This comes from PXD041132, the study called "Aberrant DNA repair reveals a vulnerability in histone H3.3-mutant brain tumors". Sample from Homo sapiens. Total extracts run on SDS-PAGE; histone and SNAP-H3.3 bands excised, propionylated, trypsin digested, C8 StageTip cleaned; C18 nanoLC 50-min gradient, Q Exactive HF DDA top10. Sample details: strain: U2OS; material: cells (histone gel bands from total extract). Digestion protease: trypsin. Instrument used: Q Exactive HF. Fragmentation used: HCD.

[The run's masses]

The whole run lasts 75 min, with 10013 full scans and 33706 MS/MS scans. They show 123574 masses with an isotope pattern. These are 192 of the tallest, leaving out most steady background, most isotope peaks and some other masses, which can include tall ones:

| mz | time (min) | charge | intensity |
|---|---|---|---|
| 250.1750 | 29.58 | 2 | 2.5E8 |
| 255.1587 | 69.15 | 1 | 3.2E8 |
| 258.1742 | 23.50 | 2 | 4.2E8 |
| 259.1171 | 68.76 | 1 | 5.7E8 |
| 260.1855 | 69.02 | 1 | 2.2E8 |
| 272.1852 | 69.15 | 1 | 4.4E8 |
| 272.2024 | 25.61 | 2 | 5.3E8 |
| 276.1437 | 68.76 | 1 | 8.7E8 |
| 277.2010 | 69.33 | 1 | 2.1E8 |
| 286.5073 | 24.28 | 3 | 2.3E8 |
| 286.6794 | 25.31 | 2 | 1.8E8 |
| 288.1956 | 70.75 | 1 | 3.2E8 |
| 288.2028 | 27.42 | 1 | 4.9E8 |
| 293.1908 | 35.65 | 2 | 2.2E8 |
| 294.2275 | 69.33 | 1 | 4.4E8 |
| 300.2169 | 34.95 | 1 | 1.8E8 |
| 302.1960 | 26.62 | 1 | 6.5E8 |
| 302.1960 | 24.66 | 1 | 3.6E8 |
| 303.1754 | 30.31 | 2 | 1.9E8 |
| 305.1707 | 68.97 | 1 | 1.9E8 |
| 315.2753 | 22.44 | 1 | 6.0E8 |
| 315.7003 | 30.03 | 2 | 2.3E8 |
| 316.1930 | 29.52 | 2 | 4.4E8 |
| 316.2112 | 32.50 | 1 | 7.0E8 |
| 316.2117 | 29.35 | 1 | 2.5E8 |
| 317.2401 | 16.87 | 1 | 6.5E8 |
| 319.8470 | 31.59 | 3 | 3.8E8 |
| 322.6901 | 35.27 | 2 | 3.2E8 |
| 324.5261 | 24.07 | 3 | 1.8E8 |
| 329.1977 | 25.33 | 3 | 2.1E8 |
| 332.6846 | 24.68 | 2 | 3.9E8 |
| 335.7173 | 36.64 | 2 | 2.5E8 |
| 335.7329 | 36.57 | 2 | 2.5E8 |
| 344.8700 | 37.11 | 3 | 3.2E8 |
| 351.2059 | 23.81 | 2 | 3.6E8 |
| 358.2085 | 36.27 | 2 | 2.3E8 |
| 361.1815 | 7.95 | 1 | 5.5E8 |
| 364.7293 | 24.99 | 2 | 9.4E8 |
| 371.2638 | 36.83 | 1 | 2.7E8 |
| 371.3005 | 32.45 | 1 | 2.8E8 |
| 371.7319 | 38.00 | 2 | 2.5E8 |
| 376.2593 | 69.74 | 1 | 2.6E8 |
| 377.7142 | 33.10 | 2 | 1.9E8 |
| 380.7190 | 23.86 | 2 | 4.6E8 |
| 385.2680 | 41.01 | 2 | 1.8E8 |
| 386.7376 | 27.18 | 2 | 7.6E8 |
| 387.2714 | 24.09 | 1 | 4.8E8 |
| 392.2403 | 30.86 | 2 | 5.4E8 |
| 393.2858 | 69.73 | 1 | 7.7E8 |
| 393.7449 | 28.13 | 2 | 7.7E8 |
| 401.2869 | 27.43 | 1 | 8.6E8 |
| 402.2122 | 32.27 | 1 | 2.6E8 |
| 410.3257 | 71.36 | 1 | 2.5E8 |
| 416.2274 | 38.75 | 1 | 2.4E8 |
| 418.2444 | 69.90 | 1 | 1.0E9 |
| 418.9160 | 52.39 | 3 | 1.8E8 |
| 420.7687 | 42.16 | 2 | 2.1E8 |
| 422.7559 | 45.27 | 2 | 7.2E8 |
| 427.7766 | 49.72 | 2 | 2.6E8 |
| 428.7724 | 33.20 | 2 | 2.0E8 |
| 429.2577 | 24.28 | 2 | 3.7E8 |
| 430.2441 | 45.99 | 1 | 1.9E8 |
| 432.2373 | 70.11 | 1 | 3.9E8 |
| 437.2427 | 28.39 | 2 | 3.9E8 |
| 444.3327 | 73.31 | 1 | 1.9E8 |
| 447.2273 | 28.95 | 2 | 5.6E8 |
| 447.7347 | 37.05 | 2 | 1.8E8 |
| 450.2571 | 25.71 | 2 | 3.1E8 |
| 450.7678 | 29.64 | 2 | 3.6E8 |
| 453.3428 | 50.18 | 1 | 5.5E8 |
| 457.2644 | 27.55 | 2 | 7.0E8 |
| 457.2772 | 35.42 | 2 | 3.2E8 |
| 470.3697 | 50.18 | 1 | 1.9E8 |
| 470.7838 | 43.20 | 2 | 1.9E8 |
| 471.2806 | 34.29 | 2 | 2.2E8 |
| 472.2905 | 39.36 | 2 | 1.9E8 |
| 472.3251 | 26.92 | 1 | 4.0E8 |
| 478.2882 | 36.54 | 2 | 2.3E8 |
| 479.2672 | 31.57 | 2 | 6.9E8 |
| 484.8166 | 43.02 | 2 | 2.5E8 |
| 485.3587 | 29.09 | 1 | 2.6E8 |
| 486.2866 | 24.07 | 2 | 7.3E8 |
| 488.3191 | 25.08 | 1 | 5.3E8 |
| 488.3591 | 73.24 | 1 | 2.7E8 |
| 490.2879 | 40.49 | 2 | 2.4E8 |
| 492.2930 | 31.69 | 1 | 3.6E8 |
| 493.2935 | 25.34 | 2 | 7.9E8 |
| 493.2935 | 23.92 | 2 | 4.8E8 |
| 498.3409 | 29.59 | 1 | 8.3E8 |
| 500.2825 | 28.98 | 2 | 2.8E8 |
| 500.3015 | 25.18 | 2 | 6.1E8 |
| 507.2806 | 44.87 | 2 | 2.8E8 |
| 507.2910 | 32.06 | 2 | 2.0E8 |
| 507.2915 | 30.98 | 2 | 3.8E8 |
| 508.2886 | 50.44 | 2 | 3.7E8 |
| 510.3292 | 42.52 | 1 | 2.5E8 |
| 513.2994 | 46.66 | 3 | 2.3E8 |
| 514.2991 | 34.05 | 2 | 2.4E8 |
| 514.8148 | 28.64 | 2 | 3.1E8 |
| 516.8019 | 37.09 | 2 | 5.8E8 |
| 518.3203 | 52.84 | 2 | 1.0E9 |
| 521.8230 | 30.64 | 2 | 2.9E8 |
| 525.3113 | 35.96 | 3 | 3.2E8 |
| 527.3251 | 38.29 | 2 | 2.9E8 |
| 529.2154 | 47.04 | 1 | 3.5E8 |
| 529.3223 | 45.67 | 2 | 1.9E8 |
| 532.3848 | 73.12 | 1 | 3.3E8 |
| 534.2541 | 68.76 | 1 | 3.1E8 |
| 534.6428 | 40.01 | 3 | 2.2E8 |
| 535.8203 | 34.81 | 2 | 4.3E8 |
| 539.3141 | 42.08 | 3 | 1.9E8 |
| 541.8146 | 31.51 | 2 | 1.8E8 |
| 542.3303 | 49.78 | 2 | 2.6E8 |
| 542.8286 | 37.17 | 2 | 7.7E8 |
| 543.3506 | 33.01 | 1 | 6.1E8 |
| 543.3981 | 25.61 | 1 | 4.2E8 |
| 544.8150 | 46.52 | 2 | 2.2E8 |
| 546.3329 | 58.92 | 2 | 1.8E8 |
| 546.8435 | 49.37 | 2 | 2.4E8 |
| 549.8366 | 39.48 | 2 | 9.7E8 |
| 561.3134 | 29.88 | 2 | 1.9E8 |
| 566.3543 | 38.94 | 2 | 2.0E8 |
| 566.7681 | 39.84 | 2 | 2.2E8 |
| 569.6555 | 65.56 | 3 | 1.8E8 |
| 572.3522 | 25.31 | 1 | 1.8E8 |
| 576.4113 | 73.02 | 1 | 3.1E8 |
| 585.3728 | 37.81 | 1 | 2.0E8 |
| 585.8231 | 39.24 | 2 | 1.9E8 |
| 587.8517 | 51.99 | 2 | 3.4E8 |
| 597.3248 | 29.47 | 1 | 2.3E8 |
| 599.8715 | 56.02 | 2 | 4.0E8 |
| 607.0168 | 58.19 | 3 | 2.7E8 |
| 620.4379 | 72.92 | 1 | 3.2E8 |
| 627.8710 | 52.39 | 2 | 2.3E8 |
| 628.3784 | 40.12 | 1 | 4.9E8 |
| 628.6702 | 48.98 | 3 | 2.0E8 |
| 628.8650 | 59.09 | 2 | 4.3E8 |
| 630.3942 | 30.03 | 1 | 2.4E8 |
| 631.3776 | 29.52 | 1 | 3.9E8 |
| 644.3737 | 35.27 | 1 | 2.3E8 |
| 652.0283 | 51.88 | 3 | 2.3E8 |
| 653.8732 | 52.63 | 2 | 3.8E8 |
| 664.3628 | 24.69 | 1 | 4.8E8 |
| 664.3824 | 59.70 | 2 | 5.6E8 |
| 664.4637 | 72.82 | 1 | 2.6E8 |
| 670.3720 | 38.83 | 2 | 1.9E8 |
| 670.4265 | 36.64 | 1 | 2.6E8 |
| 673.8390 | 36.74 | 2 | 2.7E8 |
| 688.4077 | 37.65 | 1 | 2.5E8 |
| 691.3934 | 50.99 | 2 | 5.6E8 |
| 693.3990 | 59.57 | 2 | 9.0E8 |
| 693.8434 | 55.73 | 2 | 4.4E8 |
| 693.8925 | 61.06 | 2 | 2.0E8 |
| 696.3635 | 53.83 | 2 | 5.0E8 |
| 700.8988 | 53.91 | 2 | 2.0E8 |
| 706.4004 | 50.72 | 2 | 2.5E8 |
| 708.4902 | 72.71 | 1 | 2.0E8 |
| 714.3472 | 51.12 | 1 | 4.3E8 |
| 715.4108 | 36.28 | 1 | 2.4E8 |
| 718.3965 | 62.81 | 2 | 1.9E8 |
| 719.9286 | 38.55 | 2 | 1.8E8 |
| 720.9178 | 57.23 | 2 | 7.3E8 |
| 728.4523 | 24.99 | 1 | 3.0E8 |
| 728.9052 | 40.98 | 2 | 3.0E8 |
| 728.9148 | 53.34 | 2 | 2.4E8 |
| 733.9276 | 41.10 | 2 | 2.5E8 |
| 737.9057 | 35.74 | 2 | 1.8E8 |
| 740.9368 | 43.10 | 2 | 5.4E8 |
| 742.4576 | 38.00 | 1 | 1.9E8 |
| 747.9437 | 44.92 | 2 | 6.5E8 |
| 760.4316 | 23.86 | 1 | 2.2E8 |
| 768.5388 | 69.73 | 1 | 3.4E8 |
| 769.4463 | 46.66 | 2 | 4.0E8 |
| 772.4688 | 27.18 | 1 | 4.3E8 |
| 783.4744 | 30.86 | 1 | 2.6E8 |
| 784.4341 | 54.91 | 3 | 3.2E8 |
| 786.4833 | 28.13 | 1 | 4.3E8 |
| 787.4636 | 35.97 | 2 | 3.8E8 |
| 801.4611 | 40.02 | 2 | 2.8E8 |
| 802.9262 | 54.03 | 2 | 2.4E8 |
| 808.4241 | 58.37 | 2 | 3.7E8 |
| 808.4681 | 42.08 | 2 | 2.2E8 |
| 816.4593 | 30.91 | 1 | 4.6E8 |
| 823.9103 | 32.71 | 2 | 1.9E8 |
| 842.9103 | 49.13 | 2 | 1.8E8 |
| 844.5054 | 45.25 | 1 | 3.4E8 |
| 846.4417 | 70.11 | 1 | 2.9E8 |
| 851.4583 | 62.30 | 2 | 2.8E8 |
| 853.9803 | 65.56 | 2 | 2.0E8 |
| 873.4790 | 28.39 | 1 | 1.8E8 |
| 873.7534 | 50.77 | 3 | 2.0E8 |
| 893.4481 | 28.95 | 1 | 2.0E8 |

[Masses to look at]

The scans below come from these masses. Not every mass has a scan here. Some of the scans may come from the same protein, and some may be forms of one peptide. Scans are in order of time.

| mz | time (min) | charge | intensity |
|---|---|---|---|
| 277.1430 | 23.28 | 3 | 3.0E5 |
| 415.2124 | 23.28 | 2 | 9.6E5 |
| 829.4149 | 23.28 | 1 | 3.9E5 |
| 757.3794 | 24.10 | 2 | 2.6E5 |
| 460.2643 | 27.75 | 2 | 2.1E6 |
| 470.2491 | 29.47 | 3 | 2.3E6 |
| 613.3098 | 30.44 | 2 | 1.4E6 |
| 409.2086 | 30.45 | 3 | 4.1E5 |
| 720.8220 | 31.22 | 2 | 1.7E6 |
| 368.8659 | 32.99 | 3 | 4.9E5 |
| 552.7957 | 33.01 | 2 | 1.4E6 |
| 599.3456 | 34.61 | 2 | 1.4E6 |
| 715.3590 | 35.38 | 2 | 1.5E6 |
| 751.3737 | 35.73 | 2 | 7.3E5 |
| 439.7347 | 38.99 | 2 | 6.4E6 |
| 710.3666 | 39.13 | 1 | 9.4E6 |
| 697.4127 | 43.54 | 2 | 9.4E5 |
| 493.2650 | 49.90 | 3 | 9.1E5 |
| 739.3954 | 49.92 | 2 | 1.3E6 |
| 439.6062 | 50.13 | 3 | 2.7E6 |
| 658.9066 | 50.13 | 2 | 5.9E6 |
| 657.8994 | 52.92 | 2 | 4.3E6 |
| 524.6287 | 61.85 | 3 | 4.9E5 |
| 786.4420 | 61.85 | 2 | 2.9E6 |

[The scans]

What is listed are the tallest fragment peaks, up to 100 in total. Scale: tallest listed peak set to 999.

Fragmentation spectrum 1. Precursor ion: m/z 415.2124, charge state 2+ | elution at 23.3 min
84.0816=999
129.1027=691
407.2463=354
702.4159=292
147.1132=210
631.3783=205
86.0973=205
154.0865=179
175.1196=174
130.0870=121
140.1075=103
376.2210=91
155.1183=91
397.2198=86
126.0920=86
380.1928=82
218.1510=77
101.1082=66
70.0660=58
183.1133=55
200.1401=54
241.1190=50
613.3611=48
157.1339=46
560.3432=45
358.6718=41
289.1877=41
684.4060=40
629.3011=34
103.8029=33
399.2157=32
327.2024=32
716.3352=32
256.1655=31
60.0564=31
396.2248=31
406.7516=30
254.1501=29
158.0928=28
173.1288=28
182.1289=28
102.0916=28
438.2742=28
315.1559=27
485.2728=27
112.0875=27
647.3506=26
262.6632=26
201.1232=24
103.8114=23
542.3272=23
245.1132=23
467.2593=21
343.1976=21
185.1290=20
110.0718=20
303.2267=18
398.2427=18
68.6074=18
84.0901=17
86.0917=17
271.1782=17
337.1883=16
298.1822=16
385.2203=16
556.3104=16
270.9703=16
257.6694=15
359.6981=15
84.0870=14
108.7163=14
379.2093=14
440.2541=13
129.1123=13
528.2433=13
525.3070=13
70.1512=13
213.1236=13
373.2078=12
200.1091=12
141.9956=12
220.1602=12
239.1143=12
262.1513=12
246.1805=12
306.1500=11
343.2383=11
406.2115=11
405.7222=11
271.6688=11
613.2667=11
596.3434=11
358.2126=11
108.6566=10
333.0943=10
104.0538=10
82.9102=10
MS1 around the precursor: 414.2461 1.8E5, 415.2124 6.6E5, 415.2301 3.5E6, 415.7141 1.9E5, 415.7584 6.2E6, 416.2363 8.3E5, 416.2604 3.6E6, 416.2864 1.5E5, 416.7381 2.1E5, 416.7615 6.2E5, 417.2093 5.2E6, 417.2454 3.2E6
Peptide: LSTEHSR
Estimated confidence: 0.90
Peak labels: {"86.0973": "imm(L/I)", "110.0718": "imm(H)", "112.0875": "imm(R-17)", "129.1123": "imm(R)", "158.0928": "y1-17", "173.1288": "a2", "175.1196": "y1", "183.1133": "b2-18", "201.1232": "b2", "262.1513": "y2", "306.1500": "y5-18^2+", "315.1559": "y5^2+", "358.6718": "y6^2+", "399.2157": "y3", "406.2115": "prec-18^2+", "629.3011": "y5", "716.3352": "y6"}

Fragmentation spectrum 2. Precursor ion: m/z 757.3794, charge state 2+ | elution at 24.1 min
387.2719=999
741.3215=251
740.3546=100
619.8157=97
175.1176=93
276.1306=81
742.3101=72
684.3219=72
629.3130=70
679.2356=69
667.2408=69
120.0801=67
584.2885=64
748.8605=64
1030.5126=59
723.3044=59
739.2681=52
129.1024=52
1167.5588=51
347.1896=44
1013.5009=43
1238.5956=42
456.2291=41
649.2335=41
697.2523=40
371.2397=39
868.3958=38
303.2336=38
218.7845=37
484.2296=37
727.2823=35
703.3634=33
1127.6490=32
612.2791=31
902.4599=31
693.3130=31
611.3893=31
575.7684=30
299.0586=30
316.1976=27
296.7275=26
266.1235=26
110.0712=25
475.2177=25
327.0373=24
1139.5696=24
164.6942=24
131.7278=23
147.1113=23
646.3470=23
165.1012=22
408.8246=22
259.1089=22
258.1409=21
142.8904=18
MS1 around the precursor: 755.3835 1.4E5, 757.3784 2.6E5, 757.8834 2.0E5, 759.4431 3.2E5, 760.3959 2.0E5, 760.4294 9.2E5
Peptide: FQAHQQQGNKAEK
Estimated confidence: 0.99
Peak labels: {"110.0712": "imm(H)", "120.0801": "imm(F)", "129.1024": "y1-18", "147.1113": "y1", "258.1409": "y2-18", "259.1089": "b2-17", "276.1306": "b2", "347.1896": "y3", "456.2291": "a4", "484.2296": "b4", "575.7684": "b10-17^2+", "584.2885": "b10^2+", "612.2791": "b5", "619.8157": "b11^2+", "629.3130": "y6-17", "646.3470": "y6", "684.3219": "b12^2+", "723.3044": "b6-17", "740.3546": "b6", "748.8605": "prec-17^2+", "868.3958": "b7", "902.4599": "y8", "1013.5009": "y9-17", "1030.5126": "y9", "1139.5696": "a10", "1167.5588": "b10", "1238.5956": "b11"}

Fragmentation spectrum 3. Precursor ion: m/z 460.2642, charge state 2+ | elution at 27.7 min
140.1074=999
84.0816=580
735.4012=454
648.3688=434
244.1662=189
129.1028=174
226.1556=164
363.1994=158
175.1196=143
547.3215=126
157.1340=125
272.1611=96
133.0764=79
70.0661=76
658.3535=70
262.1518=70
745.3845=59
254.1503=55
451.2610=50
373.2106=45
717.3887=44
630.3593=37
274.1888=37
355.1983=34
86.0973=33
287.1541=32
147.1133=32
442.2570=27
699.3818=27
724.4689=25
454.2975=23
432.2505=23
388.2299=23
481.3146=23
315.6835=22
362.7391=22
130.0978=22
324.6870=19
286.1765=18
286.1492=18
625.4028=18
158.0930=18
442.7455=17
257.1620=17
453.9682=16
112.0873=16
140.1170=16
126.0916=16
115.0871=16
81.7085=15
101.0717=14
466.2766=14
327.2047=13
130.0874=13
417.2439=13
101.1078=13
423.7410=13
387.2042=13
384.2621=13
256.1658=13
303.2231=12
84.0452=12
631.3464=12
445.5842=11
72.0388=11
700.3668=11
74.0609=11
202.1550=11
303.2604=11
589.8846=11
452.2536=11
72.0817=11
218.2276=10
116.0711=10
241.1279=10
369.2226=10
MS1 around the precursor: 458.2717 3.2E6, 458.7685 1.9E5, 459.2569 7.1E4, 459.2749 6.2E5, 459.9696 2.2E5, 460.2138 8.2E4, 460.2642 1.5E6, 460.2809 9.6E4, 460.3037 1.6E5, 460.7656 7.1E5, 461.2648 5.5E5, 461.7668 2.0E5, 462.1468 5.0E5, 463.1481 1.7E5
Peptide: K(prop)STK(prop)TSR
Estimated confidence: 0.90
Peak labels: {"74.0609": "imm(T)", "112.0873": "imm(R-17)", "157.1340": "a1", "158.0930": "y1-17", "175.1196": "y1", "244.1662": "a2", "254.1503": "b2-18", "262.1518": "y2", "272.1611": "b2", "286.1765": "internal TK(prop)", "315.6835": "y5-18^2+", "324.6870": "y5^2+", "355.1983": "b3-18", "363.1994": "y3", "373.2106": "b3", "451.2610": "prec-18^2+", "547.3215": "y4", "630.3593": "y5-18", "631.3464": "y5-17", "648.3688": "y5", "717.3887": "y6-18", "735.4012": "y6"}

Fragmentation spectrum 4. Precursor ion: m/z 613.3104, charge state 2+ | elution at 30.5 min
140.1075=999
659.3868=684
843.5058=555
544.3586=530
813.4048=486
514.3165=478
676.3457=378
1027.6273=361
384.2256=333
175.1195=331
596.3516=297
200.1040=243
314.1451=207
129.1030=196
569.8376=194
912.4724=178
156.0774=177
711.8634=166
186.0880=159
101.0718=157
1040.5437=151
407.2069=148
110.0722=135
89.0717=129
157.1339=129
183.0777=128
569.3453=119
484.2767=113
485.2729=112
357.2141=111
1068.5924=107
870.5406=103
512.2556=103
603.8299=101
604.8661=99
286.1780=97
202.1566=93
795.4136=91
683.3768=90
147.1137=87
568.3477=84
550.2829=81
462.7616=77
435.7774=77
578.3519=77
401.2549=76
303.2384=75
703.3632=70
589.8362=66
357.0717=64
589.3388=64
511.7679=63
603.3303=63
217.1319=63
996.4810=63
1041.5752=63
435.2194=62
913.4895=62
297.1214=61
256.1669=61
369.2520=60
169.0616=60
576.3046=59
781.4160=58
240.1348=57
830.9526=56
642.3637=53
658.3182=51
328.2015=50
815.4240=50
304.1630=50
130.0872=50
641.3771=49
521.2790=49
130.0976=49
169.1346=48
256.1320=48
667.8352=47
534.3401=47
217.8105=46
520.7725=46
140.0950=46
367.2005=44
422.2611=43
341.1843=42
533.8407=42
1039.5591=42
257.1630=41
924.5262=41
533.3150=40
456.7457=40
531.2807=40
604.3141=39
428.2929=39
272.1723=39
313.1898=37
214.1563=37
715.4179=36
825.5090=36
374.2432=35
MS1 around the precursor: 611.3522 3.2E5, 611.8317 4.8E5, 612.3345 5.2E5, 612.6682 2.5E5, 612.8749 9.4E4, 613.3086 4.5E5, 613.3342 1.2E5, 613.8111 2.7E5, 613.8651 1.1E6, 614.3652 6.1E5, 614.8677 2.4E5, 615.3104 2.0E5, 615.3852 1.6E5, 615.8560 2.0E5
Peptide: GQQVHGK(prop)MER
Estimated confidence: 0.85
Runners-up: other [0.15]
Peak labels: {"101.0718": "imm(Q)", "110.0722": "imm(H)", "169.0616": "b2-17", "175.1195": "y1", "186.0880": "b2", "297.1214": "b3-17", "304.1630": "y2", "314.1451": "b3", "407.2069": "y6^2+", "456.7457": "y7^2+", "511.7679": "y8-18^2+", "512.2556": "y8-17^2+", "520.7725": "y8^2+", "521.2790": "y8^2+ isotope", "550.2829": "b5", "604.3141": "prec-18^2+", "676.3457": "y5", "813.4048": "y6", "912.4724": "y7", "1040.5437": "y8"}

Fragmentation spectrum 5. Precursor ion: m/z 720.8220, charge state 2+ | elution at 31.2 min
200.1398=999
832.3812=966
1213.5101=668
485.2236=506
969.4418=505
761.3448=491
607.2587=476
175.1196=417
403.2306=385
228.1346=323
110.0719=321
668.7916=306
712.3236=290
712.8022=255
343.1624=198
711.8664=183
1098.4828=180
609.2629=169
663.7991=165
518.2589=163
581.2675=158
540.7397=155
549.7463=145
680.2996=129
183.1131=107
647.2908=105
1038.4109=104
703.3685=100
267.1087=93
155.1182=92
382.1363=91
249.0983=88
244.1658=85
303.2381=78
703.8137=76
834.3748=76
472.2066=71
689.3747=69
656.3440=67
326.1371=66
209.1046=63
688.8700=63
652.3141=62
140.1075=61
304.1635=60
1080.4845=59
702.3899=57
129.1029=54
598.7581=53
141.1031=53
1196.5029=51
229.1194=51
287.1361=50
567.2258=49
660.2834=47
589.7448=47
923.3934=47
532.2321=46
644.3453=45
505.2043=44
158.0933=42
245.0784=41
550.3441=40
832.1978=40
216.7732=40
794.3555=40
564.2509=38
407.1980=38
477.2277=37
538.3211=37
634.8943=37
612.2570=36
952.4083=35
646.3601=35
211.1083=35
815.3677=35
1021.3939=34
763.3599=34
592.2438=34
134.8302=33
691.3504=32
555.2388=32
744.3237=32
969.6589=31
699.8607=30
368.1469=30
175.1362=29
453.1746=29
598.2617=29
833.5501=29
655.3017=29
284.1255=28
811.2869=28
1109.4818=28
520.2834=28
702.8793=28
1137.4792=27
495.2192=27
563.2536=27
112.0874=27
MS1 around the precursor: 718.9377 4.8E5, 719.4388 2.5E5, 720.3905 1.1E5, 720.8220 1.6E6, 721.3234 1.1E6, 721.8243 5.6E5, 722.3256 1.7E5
Peptide: NIDEHANEDVER
Estimated confidence: 0.99
Peak labels: {"110.0719": "imm(H)", "112.0874": "imm(R-17)", "158.0933": "y1-17", "175.1196": "y1", "200.1398": "a2", "209.1046": "internal HA", "211.1083": "b2-17", "228.1346": "b2", "229.1194": "internal ID", "245.0784": "internal DE", "249.0983": "internal EH-18", "267.1087": "internal EH", "287.1361": "y2-17", "304.1635": "y2", "326.1371": "b3-17", "343.1624": "b3", "382.1363": "internal DEH", "403.2306": "y3", "453.1746": "internal DEHA", "472.2066": "b4", "485.2236": "y8^2+", "495.2192": "internal IDEH", "518.2589": "y4", "540.7397": "y9-18^2+", "549.7463": "y9^2+", "581.2675": "a5", "592.2438": "b5-17", "607.2587": "y10^2+", "609.2629": "b5", "663.7991": "y11^2+", "680.2996": "b6", "744.3237": "y6-17", "761.3448": "y6", "832.3812": "y7", "923.3934": "b8", "952.4083": "y8-17", "969.4418": "y8", "1021.3939": "b9-17", "1038.4109": "b9", "1080.4845": "y9-18", "1098.4828": "y9", "1109.4818": "a10", "1137.4792": "b10", "1213.5101": "y10"}

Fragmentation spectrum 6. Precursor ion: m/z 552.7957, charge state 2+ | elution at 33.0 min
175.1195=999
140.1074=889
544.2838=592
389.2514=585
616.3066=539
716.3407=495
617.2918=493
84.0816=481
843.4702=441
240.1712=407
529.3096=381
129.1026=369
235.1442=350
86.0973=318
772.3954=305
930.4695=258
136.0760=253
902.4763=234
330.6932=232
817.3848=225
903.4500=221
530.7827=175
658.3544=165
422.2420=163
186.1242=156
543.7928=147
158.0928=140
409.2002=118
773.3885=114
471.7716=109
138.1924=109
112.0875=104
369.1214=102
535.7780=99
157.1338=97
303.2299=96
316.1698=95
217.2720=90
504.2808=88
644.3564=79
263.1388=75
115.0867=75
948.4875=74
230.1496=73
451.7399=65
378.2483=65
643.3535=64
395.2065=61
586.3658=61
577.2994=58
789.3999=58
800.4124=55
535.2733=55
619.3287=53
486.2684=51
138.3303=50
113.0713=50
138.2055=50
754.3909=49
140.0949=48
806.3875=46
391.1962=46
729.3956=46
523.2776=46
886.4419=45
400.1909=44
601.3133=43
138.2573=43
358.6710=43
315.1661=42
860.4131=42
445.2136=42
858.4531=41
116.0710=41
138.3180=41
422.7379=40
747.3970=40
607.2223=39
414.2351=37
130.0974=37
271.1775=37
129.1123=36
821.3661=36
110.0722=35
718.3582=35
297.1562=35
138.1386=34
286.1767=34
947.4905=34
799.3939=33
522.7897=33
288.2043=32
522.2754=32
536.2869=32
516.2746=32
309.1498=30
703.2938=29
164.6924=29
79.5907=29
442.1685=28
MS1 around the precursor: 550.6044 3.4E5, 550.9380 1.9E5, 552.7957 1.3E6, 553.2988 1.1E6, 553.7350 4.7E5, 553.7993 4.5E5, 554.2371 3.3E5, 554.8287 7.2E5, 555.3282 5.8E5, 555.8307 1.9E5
Peptide: K(prop)MERDTIR
Estimated confidence: 0.90
Peak labels: {"86.0973": "imm(L/I)", "112.0875": "imm(R-17)", "129.1123": "imm(R)", "157.1338": "a1", "158.0928": "y1-17", "175.1195": "y1", "271.1775": "y2-17", "288.2043": "y2", "316.1698": "b2", "330.6932": "y5^2+", "358.6710": "b5^2+", "389.2514": "y3", "400.1909": "b6-18^2+", "409.2002": "b6^2+", "445.2136": "b3", "486.2684": "y4-18", "504.2808": "y4", "543.7928": "prec-18^2+", "544.2838": "prec-17^2+", "601.3133": "b4", "643.3535": "y5-17", "716.3407": "b5", "772.3954": "y6-17", "817.3848": "b6", "902.4763": "a7", "903.4500": "y7-17", "930.4695": "b7"}

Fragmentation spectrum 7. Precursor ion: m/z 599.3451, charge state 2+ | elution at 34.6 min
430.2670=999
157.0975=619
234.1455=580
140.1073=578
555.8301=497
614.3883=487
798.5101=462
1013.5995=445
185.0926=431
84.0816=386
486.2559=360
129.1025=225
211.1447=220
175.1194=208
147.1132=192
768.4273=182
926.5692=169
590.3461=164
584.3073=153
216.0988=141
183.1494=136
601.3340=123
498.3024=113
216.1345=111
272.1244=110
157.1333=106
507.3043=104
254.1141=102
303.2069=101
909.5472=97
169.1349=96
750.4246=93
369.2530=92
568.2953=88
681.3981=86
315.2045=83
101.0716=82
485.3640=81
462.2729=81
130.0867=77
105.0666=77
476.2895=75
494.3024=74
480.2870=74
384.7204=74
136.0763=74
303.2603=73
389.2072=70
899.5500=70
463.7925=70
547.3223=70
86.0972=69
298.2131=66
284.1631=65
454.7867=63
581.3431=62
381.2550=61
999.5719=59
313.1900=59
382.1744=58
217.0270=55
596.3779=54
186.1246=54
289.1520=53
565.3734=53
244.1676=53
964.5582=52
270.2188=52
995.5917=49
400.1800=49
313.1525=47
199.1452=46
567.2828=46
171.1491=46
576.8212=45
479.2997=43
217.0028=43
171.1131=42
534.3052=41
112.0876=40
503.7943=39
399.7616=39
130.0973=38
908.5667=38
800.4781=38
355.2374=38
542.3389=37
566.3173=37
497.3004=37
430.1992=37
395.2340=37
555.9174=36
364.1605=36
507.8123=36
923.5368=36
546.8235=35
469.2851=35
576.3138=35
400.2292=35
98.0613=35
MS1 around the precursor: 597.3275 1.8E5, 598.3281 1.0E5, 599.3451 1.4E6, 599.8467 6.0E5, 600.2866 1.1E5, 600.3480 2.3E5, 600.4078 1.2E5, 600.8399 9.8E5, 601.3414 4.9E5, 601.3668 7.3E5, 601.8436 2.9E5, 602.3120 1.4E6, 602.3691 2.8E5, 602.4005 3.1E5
Peptide: SPSQK(prop)K(prop)PVSK
Estimated confidence: 0.90
Peak labels: {"84.0816": "imm(K-17)", "101.0716": "imm(Q)", "129.1025": "y1-18", "130.0867": "y1-17", "147.1132": "y1", "157.0975": "a2", "185.0926": "b2", "216.0988": "internal SQ", "216.1345": "y2-18", "234.1455": "y2", "254.1141": "b3-18", "272.1244": "b3", "284.1631": "internal PVS", "313.1525": "internal PSQ", "313.1900": "internal QK(prop)", "315.2045": "y3-18", "369.2530": "internal K(prop)K(prop)", "382.1744": "b4-18", "384.7204": "b6^2+", "399.7616": "y6^2+", "400.1800": "b4", "430.2670": "y4", "454.7867": "y7-18^2+", "463.7925": "y7^2+", "498.3024": "y8-18^2+", "507.3043": "y8^2+", "546.8235": "y9-18^2+", "547.3223": "y9-17^2+", "555.8301": "y9^2+", "565.3734": "internal K(prop)K(prop)PV", "567.2828": "b5-17", "584.3073": "b5", "590.3461": "prec-18^2+", "596.3779": "y5-18", "614.3883": "y5", "681.3981": "internal PSQK(prop)K(prop)", "768.4273": "b6", "798.5101": "y6", "908.5667": "y7-18", "909.5472": "y7-17", "926.5692": "y7", "995.5917": "y8-18", "1013.5995": "y8"}

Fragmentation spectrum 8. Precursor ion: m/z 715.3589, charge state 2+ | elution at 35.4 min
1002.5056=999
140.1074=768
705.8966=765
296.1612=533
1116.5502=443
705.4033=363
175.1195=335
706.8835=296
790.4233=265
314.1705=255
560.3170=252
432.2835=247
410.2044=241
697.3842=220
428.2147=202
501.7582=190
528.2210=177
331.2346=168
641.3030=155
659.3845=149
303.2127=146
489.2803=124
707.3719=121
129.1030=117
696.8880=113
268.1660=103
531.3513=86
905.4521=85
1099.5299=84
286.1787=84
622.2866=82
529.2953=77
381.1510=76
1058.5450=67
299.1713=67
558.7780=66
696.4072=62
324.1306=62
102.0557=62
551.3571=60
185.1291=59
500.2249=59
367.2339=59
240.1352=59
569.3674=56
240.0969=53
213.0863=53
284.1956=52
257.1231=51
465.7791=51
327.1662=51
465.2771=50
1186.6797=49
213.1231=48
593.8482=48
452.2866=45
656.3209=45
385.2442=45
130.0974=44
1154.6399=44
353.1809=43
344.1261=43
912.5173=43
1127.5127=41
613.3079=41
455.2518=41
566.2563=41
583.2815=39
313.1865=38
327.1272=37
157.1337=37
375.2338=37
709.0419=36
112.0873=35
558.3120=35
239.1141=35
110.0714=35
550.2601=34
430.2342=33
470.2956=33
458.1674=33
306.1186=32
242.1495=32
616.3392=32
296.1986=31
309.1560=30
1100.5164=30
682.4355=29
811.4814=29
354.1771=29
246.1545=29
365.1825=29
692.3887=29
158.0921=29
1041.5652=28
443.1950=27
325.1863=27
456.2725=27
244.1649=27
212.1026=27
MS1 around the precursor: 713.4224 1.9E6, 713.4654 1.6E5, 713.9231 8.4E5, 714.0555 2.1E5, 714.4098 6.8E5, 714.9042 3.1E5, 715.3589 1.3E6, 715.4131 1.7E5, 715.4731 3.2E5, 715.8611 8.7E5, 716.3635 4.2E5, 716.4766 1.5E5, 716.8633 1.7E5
Peptide: EK(prop)NPDMVAGEKR
Estimated confidence: 0.90
Peak labels: {"102.0557": "a1", "112.0873": "imm(R-17)", "158.0921": "y1-17", "175.1195": "y1", "212.1026": "internal NP", "213.0863": "internal PD", "286.1787": "a2", "296.1612": "b2-18", "299.1713": "internal K(prop)N", "303.2127": "y2", "314.1705": "b2", "344.1261": "internal PDM", "410.2044": "b3-18", "428.2147": "b3", "443.1950": "internal PDMV", "489.2803": "y4", "501.7582": "y9^2+", "550.2601": "y10-17^2+", "558.7780": "y10^2+", "560.3170": "y5", "622.2866": "b5-18", "659.3845": "y6", "790.4233": "y7", "905.4521": "y8", "1002.5056": "y9", "1099.5299": "y10-17", "1116.5502": "y10", "1127.5127": "b10"}

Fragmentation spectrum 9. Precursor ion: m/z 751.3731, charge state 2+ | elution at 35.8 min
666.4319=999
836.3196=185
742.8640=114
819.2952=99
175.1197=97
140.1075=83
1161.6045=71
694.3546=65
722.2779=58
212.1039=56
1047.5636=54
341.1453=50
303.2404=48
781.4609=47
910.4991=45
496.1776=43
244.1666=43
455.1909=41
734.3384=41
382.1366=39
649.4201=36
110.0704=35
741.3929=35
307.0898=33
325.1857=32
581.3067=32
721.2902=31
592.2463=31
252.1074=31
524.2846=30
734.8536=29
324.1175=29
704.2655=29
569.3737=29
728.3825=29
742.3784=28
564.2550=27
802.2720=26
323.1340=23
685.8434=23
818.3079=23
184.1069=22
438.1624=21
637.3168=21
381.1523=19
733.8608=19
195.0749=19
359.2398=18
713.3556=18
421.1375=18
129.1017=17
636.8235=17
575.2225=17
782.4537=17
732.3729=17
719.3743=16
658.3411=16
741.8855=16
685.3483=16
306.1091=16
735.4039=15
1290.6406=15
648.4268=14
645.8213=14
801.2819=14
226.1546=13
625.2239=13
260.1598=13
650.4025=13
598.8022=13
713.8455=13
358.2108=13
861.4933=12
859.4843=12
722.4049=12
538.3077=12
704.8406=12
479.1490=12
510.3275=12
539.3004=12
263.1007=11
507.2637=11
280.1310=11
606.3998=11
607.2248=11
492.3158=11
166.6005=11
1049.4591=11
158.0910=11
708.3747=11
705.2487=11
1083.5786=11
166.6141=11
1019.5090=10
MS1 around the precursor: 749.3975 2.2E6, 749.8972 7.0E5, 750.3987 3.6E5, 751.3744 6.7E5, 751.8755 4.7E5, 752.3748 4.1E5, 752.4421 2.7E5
Peptide: NPENHEDPPLK(prop)R
Estimated confidence: 0.90
Peak labels: {"110.0704": "imm(H)", "158.0910": "y1-17", "175.1197": "y1", "184.1069": "a2", "195.0749": "b2-17", "212.1039": "b2", "252.1074": "internal NH", "323.1340": "b3-18", "324.1175": "b3-17", "341.1453": "b3", "359.2398": "y2", "381.1523": "internal ENH", "382.1366": "internal HED", "438.1624": "b4-17", "455.1909": "b4", "492.3158": "internal PPLK(prop)", "496.1776": "internal NHED", "524.2846": "y8^2+", "564.2550": "a5", "569.3737": "y4", "575.2225": "b5-17", "581.3067": "y9^2+", "592.2463": "b5", "636.8235": "y10-18^2+", "637.3168": "y10-17^2+", "645.8213": "y10^2+", "666.4319": "y5", "685.3483": "y11-18^2+", "685.8434": "y11-17^2+", "694.3546": "y11^2+", "704.2655": "b6-17", "721.2902": "b6", "722.2779": "internal PENHED", "742.3784": "prec-18^2+", "742.8640": "prec-17^2+", "781.4609": "y6", "818.3079": "b7-18", "819.2952": "b7-17", "836.3196": "b7", "910.4991": "y7", "1047.5636": "y8", "1161.6045": "y9", "1290.6406": "y10"}

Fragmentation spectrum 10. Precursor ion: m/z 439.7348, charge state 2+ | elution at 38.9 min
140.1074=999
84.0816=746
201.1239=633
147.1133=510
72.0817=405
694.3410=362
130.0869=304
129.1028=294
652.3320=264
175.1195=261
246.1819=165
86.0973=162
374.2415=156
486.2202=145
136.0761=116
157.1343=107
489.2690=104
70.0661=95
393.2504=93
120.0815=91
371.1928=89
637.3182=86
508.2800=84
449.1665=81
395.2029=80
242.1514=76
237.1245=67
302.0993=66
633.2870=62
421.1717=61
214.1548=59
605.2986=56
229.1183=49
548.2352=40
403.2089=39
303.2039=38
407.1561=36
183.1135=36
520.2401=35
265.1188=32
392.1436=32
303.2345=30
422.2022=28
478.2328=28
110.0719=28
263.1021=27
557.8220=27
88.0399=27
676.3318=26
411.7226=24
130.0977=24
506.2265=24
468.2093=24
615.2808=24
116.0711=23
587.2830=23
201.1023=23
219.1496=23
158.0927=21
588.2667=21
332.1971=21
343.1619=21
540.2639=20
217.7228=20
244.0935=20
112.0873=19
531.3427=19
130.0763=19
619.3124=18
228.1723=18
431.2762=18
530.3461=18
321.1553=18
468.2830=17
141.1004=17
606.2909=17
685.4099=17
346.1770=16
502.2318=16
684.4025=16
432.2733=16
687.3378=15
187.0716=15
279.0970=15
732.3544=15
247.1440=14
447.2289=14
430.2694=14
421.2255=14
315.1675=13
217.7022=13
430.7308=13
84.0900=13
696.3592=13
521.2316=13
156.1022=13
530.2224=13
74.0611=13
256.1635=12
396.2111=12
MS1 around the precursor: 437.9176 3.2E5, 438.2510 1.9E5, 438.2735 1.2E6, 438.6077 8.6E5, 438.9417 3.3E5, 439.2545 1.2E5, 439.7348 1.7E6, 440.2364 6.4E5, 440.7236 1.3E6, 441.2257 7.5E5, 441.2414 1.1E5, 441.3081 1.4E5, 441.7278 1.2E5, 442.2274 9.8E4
Peptide: K(prop)GEDFVK
Estimated confidence: 0.75
Runners-up: (prop)-KGEDFVK [0.15]
Positional isomers that this scan does not fully resolve.
Peak labels, assuming the first: {"72.0817": "imm(V)", "84.0816": "imm(K-17)", "88.0399": "imm(D)", "120.0815": "imm(F)", "129.1028": "y1-18", "130.0869": "y1-17", "147.1133": "y1", "157.1343": "a1", "214.1548": "a2", "228.1723": "y2-18", "242.1514": "b2", "246.1819": "y2", "302.0993": "internal GED", "371.1928": "b3", "392.1436": "internal EDF", "393.2504": "y3", "430.7308": "prec-18^2+", "449.1665": "internal GEDF", "468.2093": "b4-18", "486.2202": "b4", "508.2800": "y4", "615.2808": "b5-18", "619.3124": "y5-18", "633.2870": "b5", "637.3182": "y5", "676.3318": "y6-18", "694.3410": "y6", "732.3544": "b6"}

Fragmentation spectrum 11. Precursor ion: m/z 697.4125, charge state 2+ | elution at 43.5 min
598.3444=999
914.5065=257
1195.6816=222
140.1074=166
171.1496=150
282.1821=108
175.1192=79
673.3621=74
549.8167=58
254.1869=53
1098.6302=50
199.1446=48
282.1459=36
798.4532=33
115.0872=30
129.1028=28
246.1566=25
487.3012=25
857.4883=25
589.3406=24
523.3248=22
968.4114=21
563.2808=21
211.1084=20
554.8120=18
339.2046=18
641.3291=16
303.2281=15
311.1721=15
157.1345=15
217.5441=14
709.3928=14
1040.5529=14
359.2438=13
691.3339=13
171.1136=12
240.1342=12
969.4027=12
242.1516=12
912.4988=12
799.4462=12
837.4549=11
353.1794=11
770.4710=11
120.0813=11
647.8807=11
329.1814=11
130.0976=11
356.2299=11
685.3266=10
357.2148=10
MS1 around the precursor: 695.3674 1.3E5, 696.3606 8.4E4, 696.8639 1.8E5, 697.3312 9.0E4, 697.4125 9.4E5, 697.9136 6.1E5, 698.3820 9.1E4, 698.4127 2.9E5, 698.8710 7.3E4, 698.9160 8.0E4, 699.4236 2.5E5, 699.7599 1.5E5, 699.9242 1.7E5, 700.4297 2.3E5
Peptide: VVPK(prop)GK(prop)GEQIAR
Estimated confidence: 0.90
Peak labels: {"171.1496": "a2", "175.1192": "y1", "199.1446": "b2", "242.1516": "internal K(prop)G", "246.1566": "y2", "254.1869": "internal PK(prop)-28", "282.1821": "internal PK(prop)", "339.2046": "internal PK(prop)G", "359.2438": "y3", "487.3012": "y4", "523.3248": "internal PK(prop)GK(prop)", "549.8167": "y9^2+", "589.3406": "y10-18^2+", "598.3444": "y10^2+", "647.8807": "y11^2+", "673.3621": "y6", "709.3928": "internal PK(prop)GK(prop)GE", "857.4883": "y7", "914.5065": "y8", "1098.6302": "y9", "1195.6816": "y10"}

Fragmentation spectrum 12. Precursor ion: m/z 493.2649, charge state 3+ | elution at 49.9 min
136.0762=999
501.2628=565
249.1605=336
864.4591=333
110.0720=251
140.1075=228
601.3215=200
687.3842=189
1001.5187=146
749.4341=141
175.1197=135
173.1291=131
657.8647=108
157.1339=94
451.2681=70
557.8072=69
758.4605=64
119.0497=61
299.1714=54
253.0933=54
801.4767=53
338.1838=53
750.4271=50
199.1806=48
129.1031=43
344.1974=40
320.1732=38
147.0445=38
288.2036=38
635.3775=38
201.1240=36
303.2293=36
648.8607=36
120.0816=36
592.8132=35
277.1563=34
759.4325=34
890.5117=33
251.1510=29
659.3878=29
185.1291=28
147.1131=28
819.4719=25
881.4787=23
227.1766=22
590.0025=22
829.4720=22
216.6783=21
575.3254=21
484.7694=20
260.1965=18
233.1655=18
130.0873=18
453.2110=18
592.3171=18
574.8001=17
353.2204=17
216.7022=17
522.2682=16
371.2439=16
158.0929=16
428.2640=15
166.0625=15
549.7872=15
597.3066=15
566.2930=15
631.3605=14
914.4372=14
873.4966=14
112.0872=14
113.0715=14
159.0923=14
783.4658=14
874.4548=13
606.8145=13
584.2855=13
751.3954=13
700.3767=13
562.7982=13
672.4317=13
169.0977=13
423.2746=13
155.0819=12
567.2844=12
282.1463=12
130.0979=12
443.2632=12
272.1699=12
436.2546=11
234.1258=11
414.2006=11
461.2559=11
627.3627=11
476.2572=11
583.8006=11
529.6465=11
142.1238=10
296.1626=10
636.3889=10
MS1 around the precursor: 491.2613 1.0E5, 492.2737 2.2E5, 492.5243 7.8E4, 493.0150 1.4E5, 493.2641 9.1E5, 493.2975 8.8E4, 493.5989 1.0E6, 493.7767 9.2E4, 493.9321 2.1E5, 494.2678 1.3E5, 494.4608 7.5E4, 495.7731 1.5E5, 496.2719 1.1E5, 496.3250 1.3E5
Peptide: YLSLHDNK(prop)YIR
Estimated confidence: 0.90
Peak labels: {"110.0720": "imm(H)", "112.0872": "imm(R-17)", "136.0762": "imm(Y)", "158.0929": "y1-17", "173.1291": "internal LS-28", "175.1197": "y1", "201.1240": "internal LS", "249.1605": "a2", "251.1510": "internal LH", "253.0933": "internal HD", "277.1563": "b2", "288.2036": "y2", "299.1714": "internal NK(prop)", "320.1732": "internal SLH-18", "338.1838": "internal SLH", "414.2006": "internal DNK(prop)", "451.2681": "y3", "453.2110": "internal SLHD", "501.2628": "y7^2+", "557.8072": "y8^2+", "592.3171": "y9-18^2+", "592.8132": "y9-17^2+", "601.3215": "y9^2+", "648.8607": "y10-18^2+", "657.8647": "y10^2+", "749.4341": "y5", "864.4591": "y6", "1001.5187": "y7"}

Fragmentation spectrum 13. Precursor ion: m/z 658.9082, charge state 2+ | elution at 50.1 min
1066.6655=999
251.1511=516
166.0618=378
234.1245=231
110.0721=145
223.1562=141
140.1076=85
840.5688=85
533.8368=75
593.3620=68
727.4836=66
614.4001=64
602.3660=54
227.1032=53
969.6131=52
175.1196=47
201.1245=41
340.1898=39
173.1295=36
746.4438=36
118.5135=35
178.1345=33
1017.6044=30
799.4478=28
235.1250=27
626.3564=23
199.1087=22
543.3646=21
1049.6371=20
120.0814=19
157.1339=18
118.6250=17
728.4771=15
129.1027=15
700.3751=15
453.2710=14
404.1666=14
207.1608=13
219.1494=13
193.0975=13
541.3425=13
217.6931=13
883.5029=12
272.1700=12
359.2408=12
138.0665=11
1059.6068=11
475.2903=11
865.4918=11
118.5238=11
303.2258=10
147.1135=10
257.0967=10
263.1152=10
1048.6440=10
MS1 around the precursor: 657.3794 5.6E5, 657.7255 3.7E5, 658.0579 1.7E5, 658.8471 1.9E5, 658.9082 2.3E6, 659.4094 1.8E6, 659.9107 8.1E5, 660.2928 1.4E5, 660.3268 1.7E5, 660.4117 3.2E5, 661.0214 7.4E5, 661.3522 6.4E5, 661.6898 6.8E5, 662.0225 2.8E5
Peptide: IHPELLAK(prop)K(prop)R
Estimated confidence: 0.90
Peak labels: {"110.0721": "imm(H)", "175.1196": "y1", "199.1087": "internal PE-28", "223.1562": "a2", "227.1032": "internal PE", "251.1511": "b2", "340.1898": "internal PEL", "359.2408": "y2", "453.2710": "internal PELL", "533.8368": "y8^2+", "543.3646": "y3", "593.3620": "y9-18^2+", "602.3660": "y9^2+", "614.4001": "y4", "727.4836": "y5", "840.5688": "y6", "969.6131": "y7", "1049.6371": "y8-17", "1066.6655": "y8"}

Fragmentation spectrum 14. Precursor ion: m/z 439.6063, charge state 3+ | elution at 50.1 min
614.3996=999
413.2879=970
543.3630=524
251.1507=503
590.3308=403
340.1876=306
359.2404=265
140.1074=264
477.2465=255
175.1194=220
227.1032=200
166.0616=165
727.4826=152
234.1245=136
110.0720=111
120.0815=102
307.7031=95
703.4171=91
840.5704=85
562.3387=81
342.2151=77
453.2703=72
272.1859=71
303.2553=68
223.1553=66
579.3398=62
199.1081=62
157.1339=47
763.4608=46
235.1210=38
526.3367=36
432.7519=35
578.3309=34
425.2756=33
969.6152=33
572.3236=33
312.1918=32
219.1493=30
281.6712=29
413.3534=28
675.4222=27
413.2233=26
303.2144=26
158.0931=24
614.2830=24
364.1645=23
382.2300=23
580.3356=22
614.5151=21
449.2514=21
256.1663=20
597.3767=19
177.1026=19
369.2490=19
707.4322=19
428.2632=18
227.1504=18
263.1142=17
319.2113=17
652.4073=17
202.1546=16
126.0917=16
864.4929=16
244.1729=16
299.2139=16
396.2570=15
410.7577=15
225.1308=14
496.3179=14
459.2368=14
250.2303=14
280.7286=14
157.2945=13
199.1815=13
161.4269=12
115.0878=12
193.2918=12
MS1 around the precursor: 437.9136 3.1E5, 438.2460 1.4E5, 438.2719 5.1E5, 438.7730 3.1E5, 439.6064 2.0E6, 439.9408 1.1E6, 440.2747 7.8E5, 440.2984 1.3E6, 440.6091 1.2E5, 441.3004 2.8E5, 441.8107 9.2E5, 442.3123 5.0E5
The same neutral mass as scan 13, in a different charge state and at about the same time. The peaks in common include scan 13's b2, y1, y2, y3, y4, y5, y6 and y7.
Peptide: IHPELLAK(prop)K(prop)R
Estimated confidence: 0.90
Peak labels: {"110.0720": "imm(H)", "158.0931": "y1-17", "175.1194": "y1", "199.1081": "internal PE-28", "223.1553": "a2", "227.1032": "internal PE", "235.1210": "internal HP", "251.1507": "b2", "256.1663": "internal AK(prop)", "272.1859": "y3^2+", "307.7031": "y4^2+", "340.1876": "internal PEL", "342.2151": "y2-17", "359.2404": "y2", "364.1645": "internal HPE", "369.2490": "internal K(prop)K(prop)", "449.2514": "a4", "453.2703": "internal PELL", "459.2368": "b4-18", "477.2465": "b4", "526.3367": "y3-17", "543.3630": "y3", "562.3387": "a5", "572.3236": "b5-18", "590.3308": "b5", "597.3767": "y4-17", "614.3996": "y4", "675.4222": "a6", "703.4171": "b6", "727.4826": "y5", "840.5704": "y6", "969.6152": "y7"}

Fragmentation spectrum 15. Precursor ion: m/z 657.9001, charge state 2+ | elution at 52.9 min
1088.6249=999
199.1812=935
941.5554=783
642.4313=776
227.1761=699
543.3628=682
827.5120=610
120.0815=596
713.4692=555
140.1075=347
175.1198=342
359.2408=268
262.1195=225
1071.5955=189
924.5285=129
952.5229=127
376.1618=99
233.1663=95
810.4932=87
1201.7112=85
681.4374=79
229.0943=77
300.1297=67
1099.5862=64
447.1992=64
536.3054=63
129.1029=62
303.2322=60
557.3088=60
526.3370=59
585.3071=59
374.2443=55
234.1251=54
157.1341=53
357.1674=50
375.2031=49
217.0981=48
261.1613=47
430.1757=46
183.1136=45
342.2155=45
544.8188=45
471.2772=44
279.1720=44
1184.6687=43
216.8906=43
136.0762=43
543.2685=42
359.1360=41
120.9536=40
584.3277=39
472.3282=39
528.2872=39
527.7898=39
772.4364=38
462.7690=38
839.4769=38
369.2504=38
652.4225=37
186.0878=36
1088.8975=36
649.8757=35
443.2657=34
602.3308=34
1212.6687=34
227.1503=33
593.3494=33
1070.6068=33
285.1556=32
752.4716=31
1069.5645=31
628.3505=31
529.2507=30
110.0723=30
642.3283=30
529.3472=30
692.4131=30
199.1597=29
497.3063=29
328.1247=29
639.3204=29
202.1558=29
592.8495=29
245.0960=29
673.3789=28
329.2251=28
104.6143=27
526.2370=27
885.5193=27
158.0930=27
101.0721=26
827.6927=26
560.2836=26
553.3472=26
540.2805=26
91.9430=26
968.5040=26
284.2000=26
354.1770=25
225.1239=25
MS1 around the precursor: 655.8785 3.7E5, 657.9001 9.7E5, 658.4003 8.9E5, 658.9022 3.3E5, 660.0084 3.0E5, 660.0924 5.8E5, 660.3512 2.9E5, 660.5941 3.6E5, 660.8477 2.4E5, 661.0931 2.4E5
Peptide: ILFNNAVK(prop)K(prop)R
Estimated confidence: 0.90
Peak labels: {"120.0815": "imm(F)", "158.0930": "y1-17", "175.1198": "y1", "186.0878": "internal NA", "199.1812": "a2", "227.1761": "b2", "229.0943": "internal NN", "233.1663": "internal LF-28", "234.1251": "internal FN-28", "261.1613": "internal LF", "262.1195": "internal FN", "284.2000": "internal VK(prop)", "285.1556": "internal NAV", "300.1297": "internal NNA", "342.2155": "y2-17", "359.2408": "y2", "369.2504": "internal K(prop)K(prop)", "374.2443": "b3", "375.2031": "internal LFN", "376.1618": "internal FNN", "447.1992": "internal FNNA", "462.7690": "y7-17^2+", "471.2772": "y7^2+", "526.3370": "y3-17", "536.3054": "y8-17^2+", "543.3628": "y3", "544.8188": "y8^2+", "585.3071": "b5-17", "592.8495": "y9-17^2+", "593.3494": "y9-17^2+ isotope", "602.3308": "b5", "642.4313": "y4", "713.4692": "y5", "772.4364": "b7", "810.4932": "y6-17", "827.5120": "y6", "924.5285": "y7-17", "941.5554": "y7", "1071.5955": "y8-17", "1088.6249": "y8", "1201.7112": "y9"}

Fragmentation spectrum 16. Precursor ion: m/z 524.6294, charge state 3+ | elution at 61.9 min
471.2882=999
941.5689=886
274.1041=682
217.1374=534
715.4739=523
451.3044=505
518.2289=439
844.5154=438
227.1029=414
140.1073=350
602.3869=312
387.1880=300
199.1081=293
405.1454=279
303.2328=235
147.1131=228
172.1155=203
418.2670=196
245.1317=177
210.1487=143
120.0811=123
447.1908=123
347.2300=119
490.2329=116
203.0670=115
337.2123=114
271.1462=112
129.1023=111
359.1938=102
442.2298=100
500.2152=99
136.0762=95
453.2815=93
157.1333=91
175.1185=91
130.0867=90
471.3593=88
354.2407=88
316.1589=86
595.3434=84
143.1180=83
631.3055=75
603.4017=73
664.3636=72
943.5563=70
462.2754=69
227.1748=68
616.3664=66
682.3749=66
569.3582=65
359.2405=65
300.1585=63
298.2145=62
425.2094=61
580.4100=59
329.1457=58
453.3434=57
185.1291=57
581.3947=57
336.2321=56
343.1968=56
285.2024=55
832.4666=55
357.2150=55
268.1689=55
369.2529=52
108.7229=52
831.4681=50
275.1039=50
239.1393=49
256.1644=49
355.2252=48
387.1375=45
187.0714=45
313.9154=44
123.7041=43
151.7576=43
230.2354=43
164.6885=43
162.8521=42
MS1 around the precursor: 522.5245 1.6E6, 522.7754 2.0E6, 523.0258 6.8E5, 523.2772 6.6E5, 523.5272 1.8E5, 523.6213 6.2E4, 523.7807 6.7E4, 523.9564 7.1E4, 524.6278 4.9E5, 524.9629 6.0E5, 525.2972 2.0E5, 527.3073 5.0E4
Peptide: MISDAIPELK(prop)ASIK
Estimated confidence: 0.90
Peak labels: {"129.1023": "y1-18", "130.0867": "y1-17", "147.1131": "y1", "157.1333": "internal AI-28", "185.1291": "internal AI", "187.0714": "internal DA", "199.1081": "internal PE-28", "203.0670": "internal SD", "217.1374": "a2", "227.1029": "internal PE", "245.1317": "b2", "256.1644": "internal K(prop)A", "274.1041": "internal SDA", "298.2145": "internal LK(prop)", "300.1585": "internal DAI", "343.1968": "internal K(prop)AS", "347.2300": "y3", "369.2529": "internal LK(prop)A", "387.1880": "internal ISDA", "418.2670": "y4", "447.1908": "b4", "471.2882": "y8^2+", "490.2329": "a5", "500.2152": "b5-18", "518.2289": "b5", "595.3434": "internal PELK(prop)A", "602.3869": "y5", "682.3749": "internal PELK(prop)AS", "715.4739": "y6", "844.5154": "y7", "941.5689": "y8"}

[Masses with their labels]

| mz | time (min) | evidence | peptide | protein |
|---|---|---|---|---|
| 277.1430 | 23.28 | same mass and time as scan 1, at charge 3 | LSTEHSR | TRMT5 |
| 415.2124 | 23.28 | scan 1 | LSTEHSR | TRMT5 |
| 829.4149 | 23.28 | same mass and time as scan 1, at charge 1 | LSTEHSR | TRMT5 |
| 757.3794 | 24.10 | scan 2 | FQAHQQQGNKAEK | PREB |
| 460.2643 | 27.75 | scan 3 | K(prop)STK(prop)TSR | MACROH2A1 |
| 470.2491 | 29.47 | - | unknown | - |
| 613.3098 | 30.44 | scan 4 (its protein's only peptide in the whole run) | GQQVHGK(prop)MER | STBD1 (rests on one peptide) |
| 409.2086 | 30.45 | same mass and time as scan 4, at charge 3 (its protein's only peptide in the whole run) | GQQVHGK(prop)MER | STBD1 (rests on one peptide) |
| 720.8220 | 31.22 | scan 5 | NIDEHANEDVER | RAB10 |
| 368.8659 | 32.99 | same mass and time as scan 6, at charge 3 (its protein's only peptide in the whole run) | K(prop)MERDTIR | MRPL40 (rests on one peptide) |
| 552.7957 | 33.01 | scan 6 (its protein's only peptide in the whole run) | K(prop)MERDTIR | MRPL40 (rests on one peptide) |
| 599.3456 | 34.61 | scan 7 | SPSQK(prop)K(prop)PVSK | MACROH2A1 |
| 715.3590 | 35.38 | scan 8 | EK(prop)NPDMVAGEKR | EIF2S2 |
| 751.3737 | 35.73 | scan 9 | NPENHEDPPLK(prop)R | TRMT5 |
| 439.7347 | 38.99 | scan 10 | K(prop)GEDFVK (site uncertain) | MDH2 |
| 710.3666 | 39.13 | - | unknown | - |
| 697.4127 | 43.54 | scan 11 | VVPK(prop)GK(prop)GEQIAR | RAB10 |
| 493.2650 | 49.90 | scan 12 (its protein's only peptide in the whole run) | YLSLHDNK(prop)YIR | WDR82 (rests on one peptide) |
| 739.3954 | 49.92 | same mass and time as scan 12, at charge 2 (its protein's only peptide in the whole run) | YLSLHDNK(prop)YIR | WDR82 (rests on one peptide) |
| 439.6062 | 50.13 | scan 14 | IHPELLAK(prop)K(prop)R | MACROH2A1 (or a close relative) |
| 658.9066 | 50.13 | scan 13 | IHPELLAK(prop)K(prop)R | MACROH2A1 (or a close relative) |
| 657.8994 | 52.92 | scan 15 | ILFNNAVK(prop)K(prop)R | ASNS |
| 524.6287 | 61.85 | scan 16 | MISDAIPELK(prop)ASIK | MDH2 |
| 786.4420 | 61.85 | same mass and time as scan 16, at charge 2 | MISDAIPELK(prop)ASIK | MDH2 |

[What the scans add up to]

- Scans 1 and 9: 2 peptides of tRNA (guanine(37)-N(1))-methyltransferase (TRMT5, Q32P41). These scans cover residues 285-291 and 480-491 of its 509 residues.
- Scans 3, 7, 13 and 14: 3 peptides of Core histone macro-H2A.1 (MACROH2A1, O75367). These scans cover residues 9-15, 109-118 and 138-147 of its 369 residues. 1 of the peptides could also come from a close relative.
- Scans 5 and 11: 2 peptides of Ras-related protein Rab-10 (RAB10, P61026). These scans cover residues 106-117 and 131-142 of its 200 residues.
- Scans 10 and 16: 2 peptides of Malate dehydrogenase, mitochondrial (MDH2, P40926). These scans cover residues 315-335 of its 338 residues.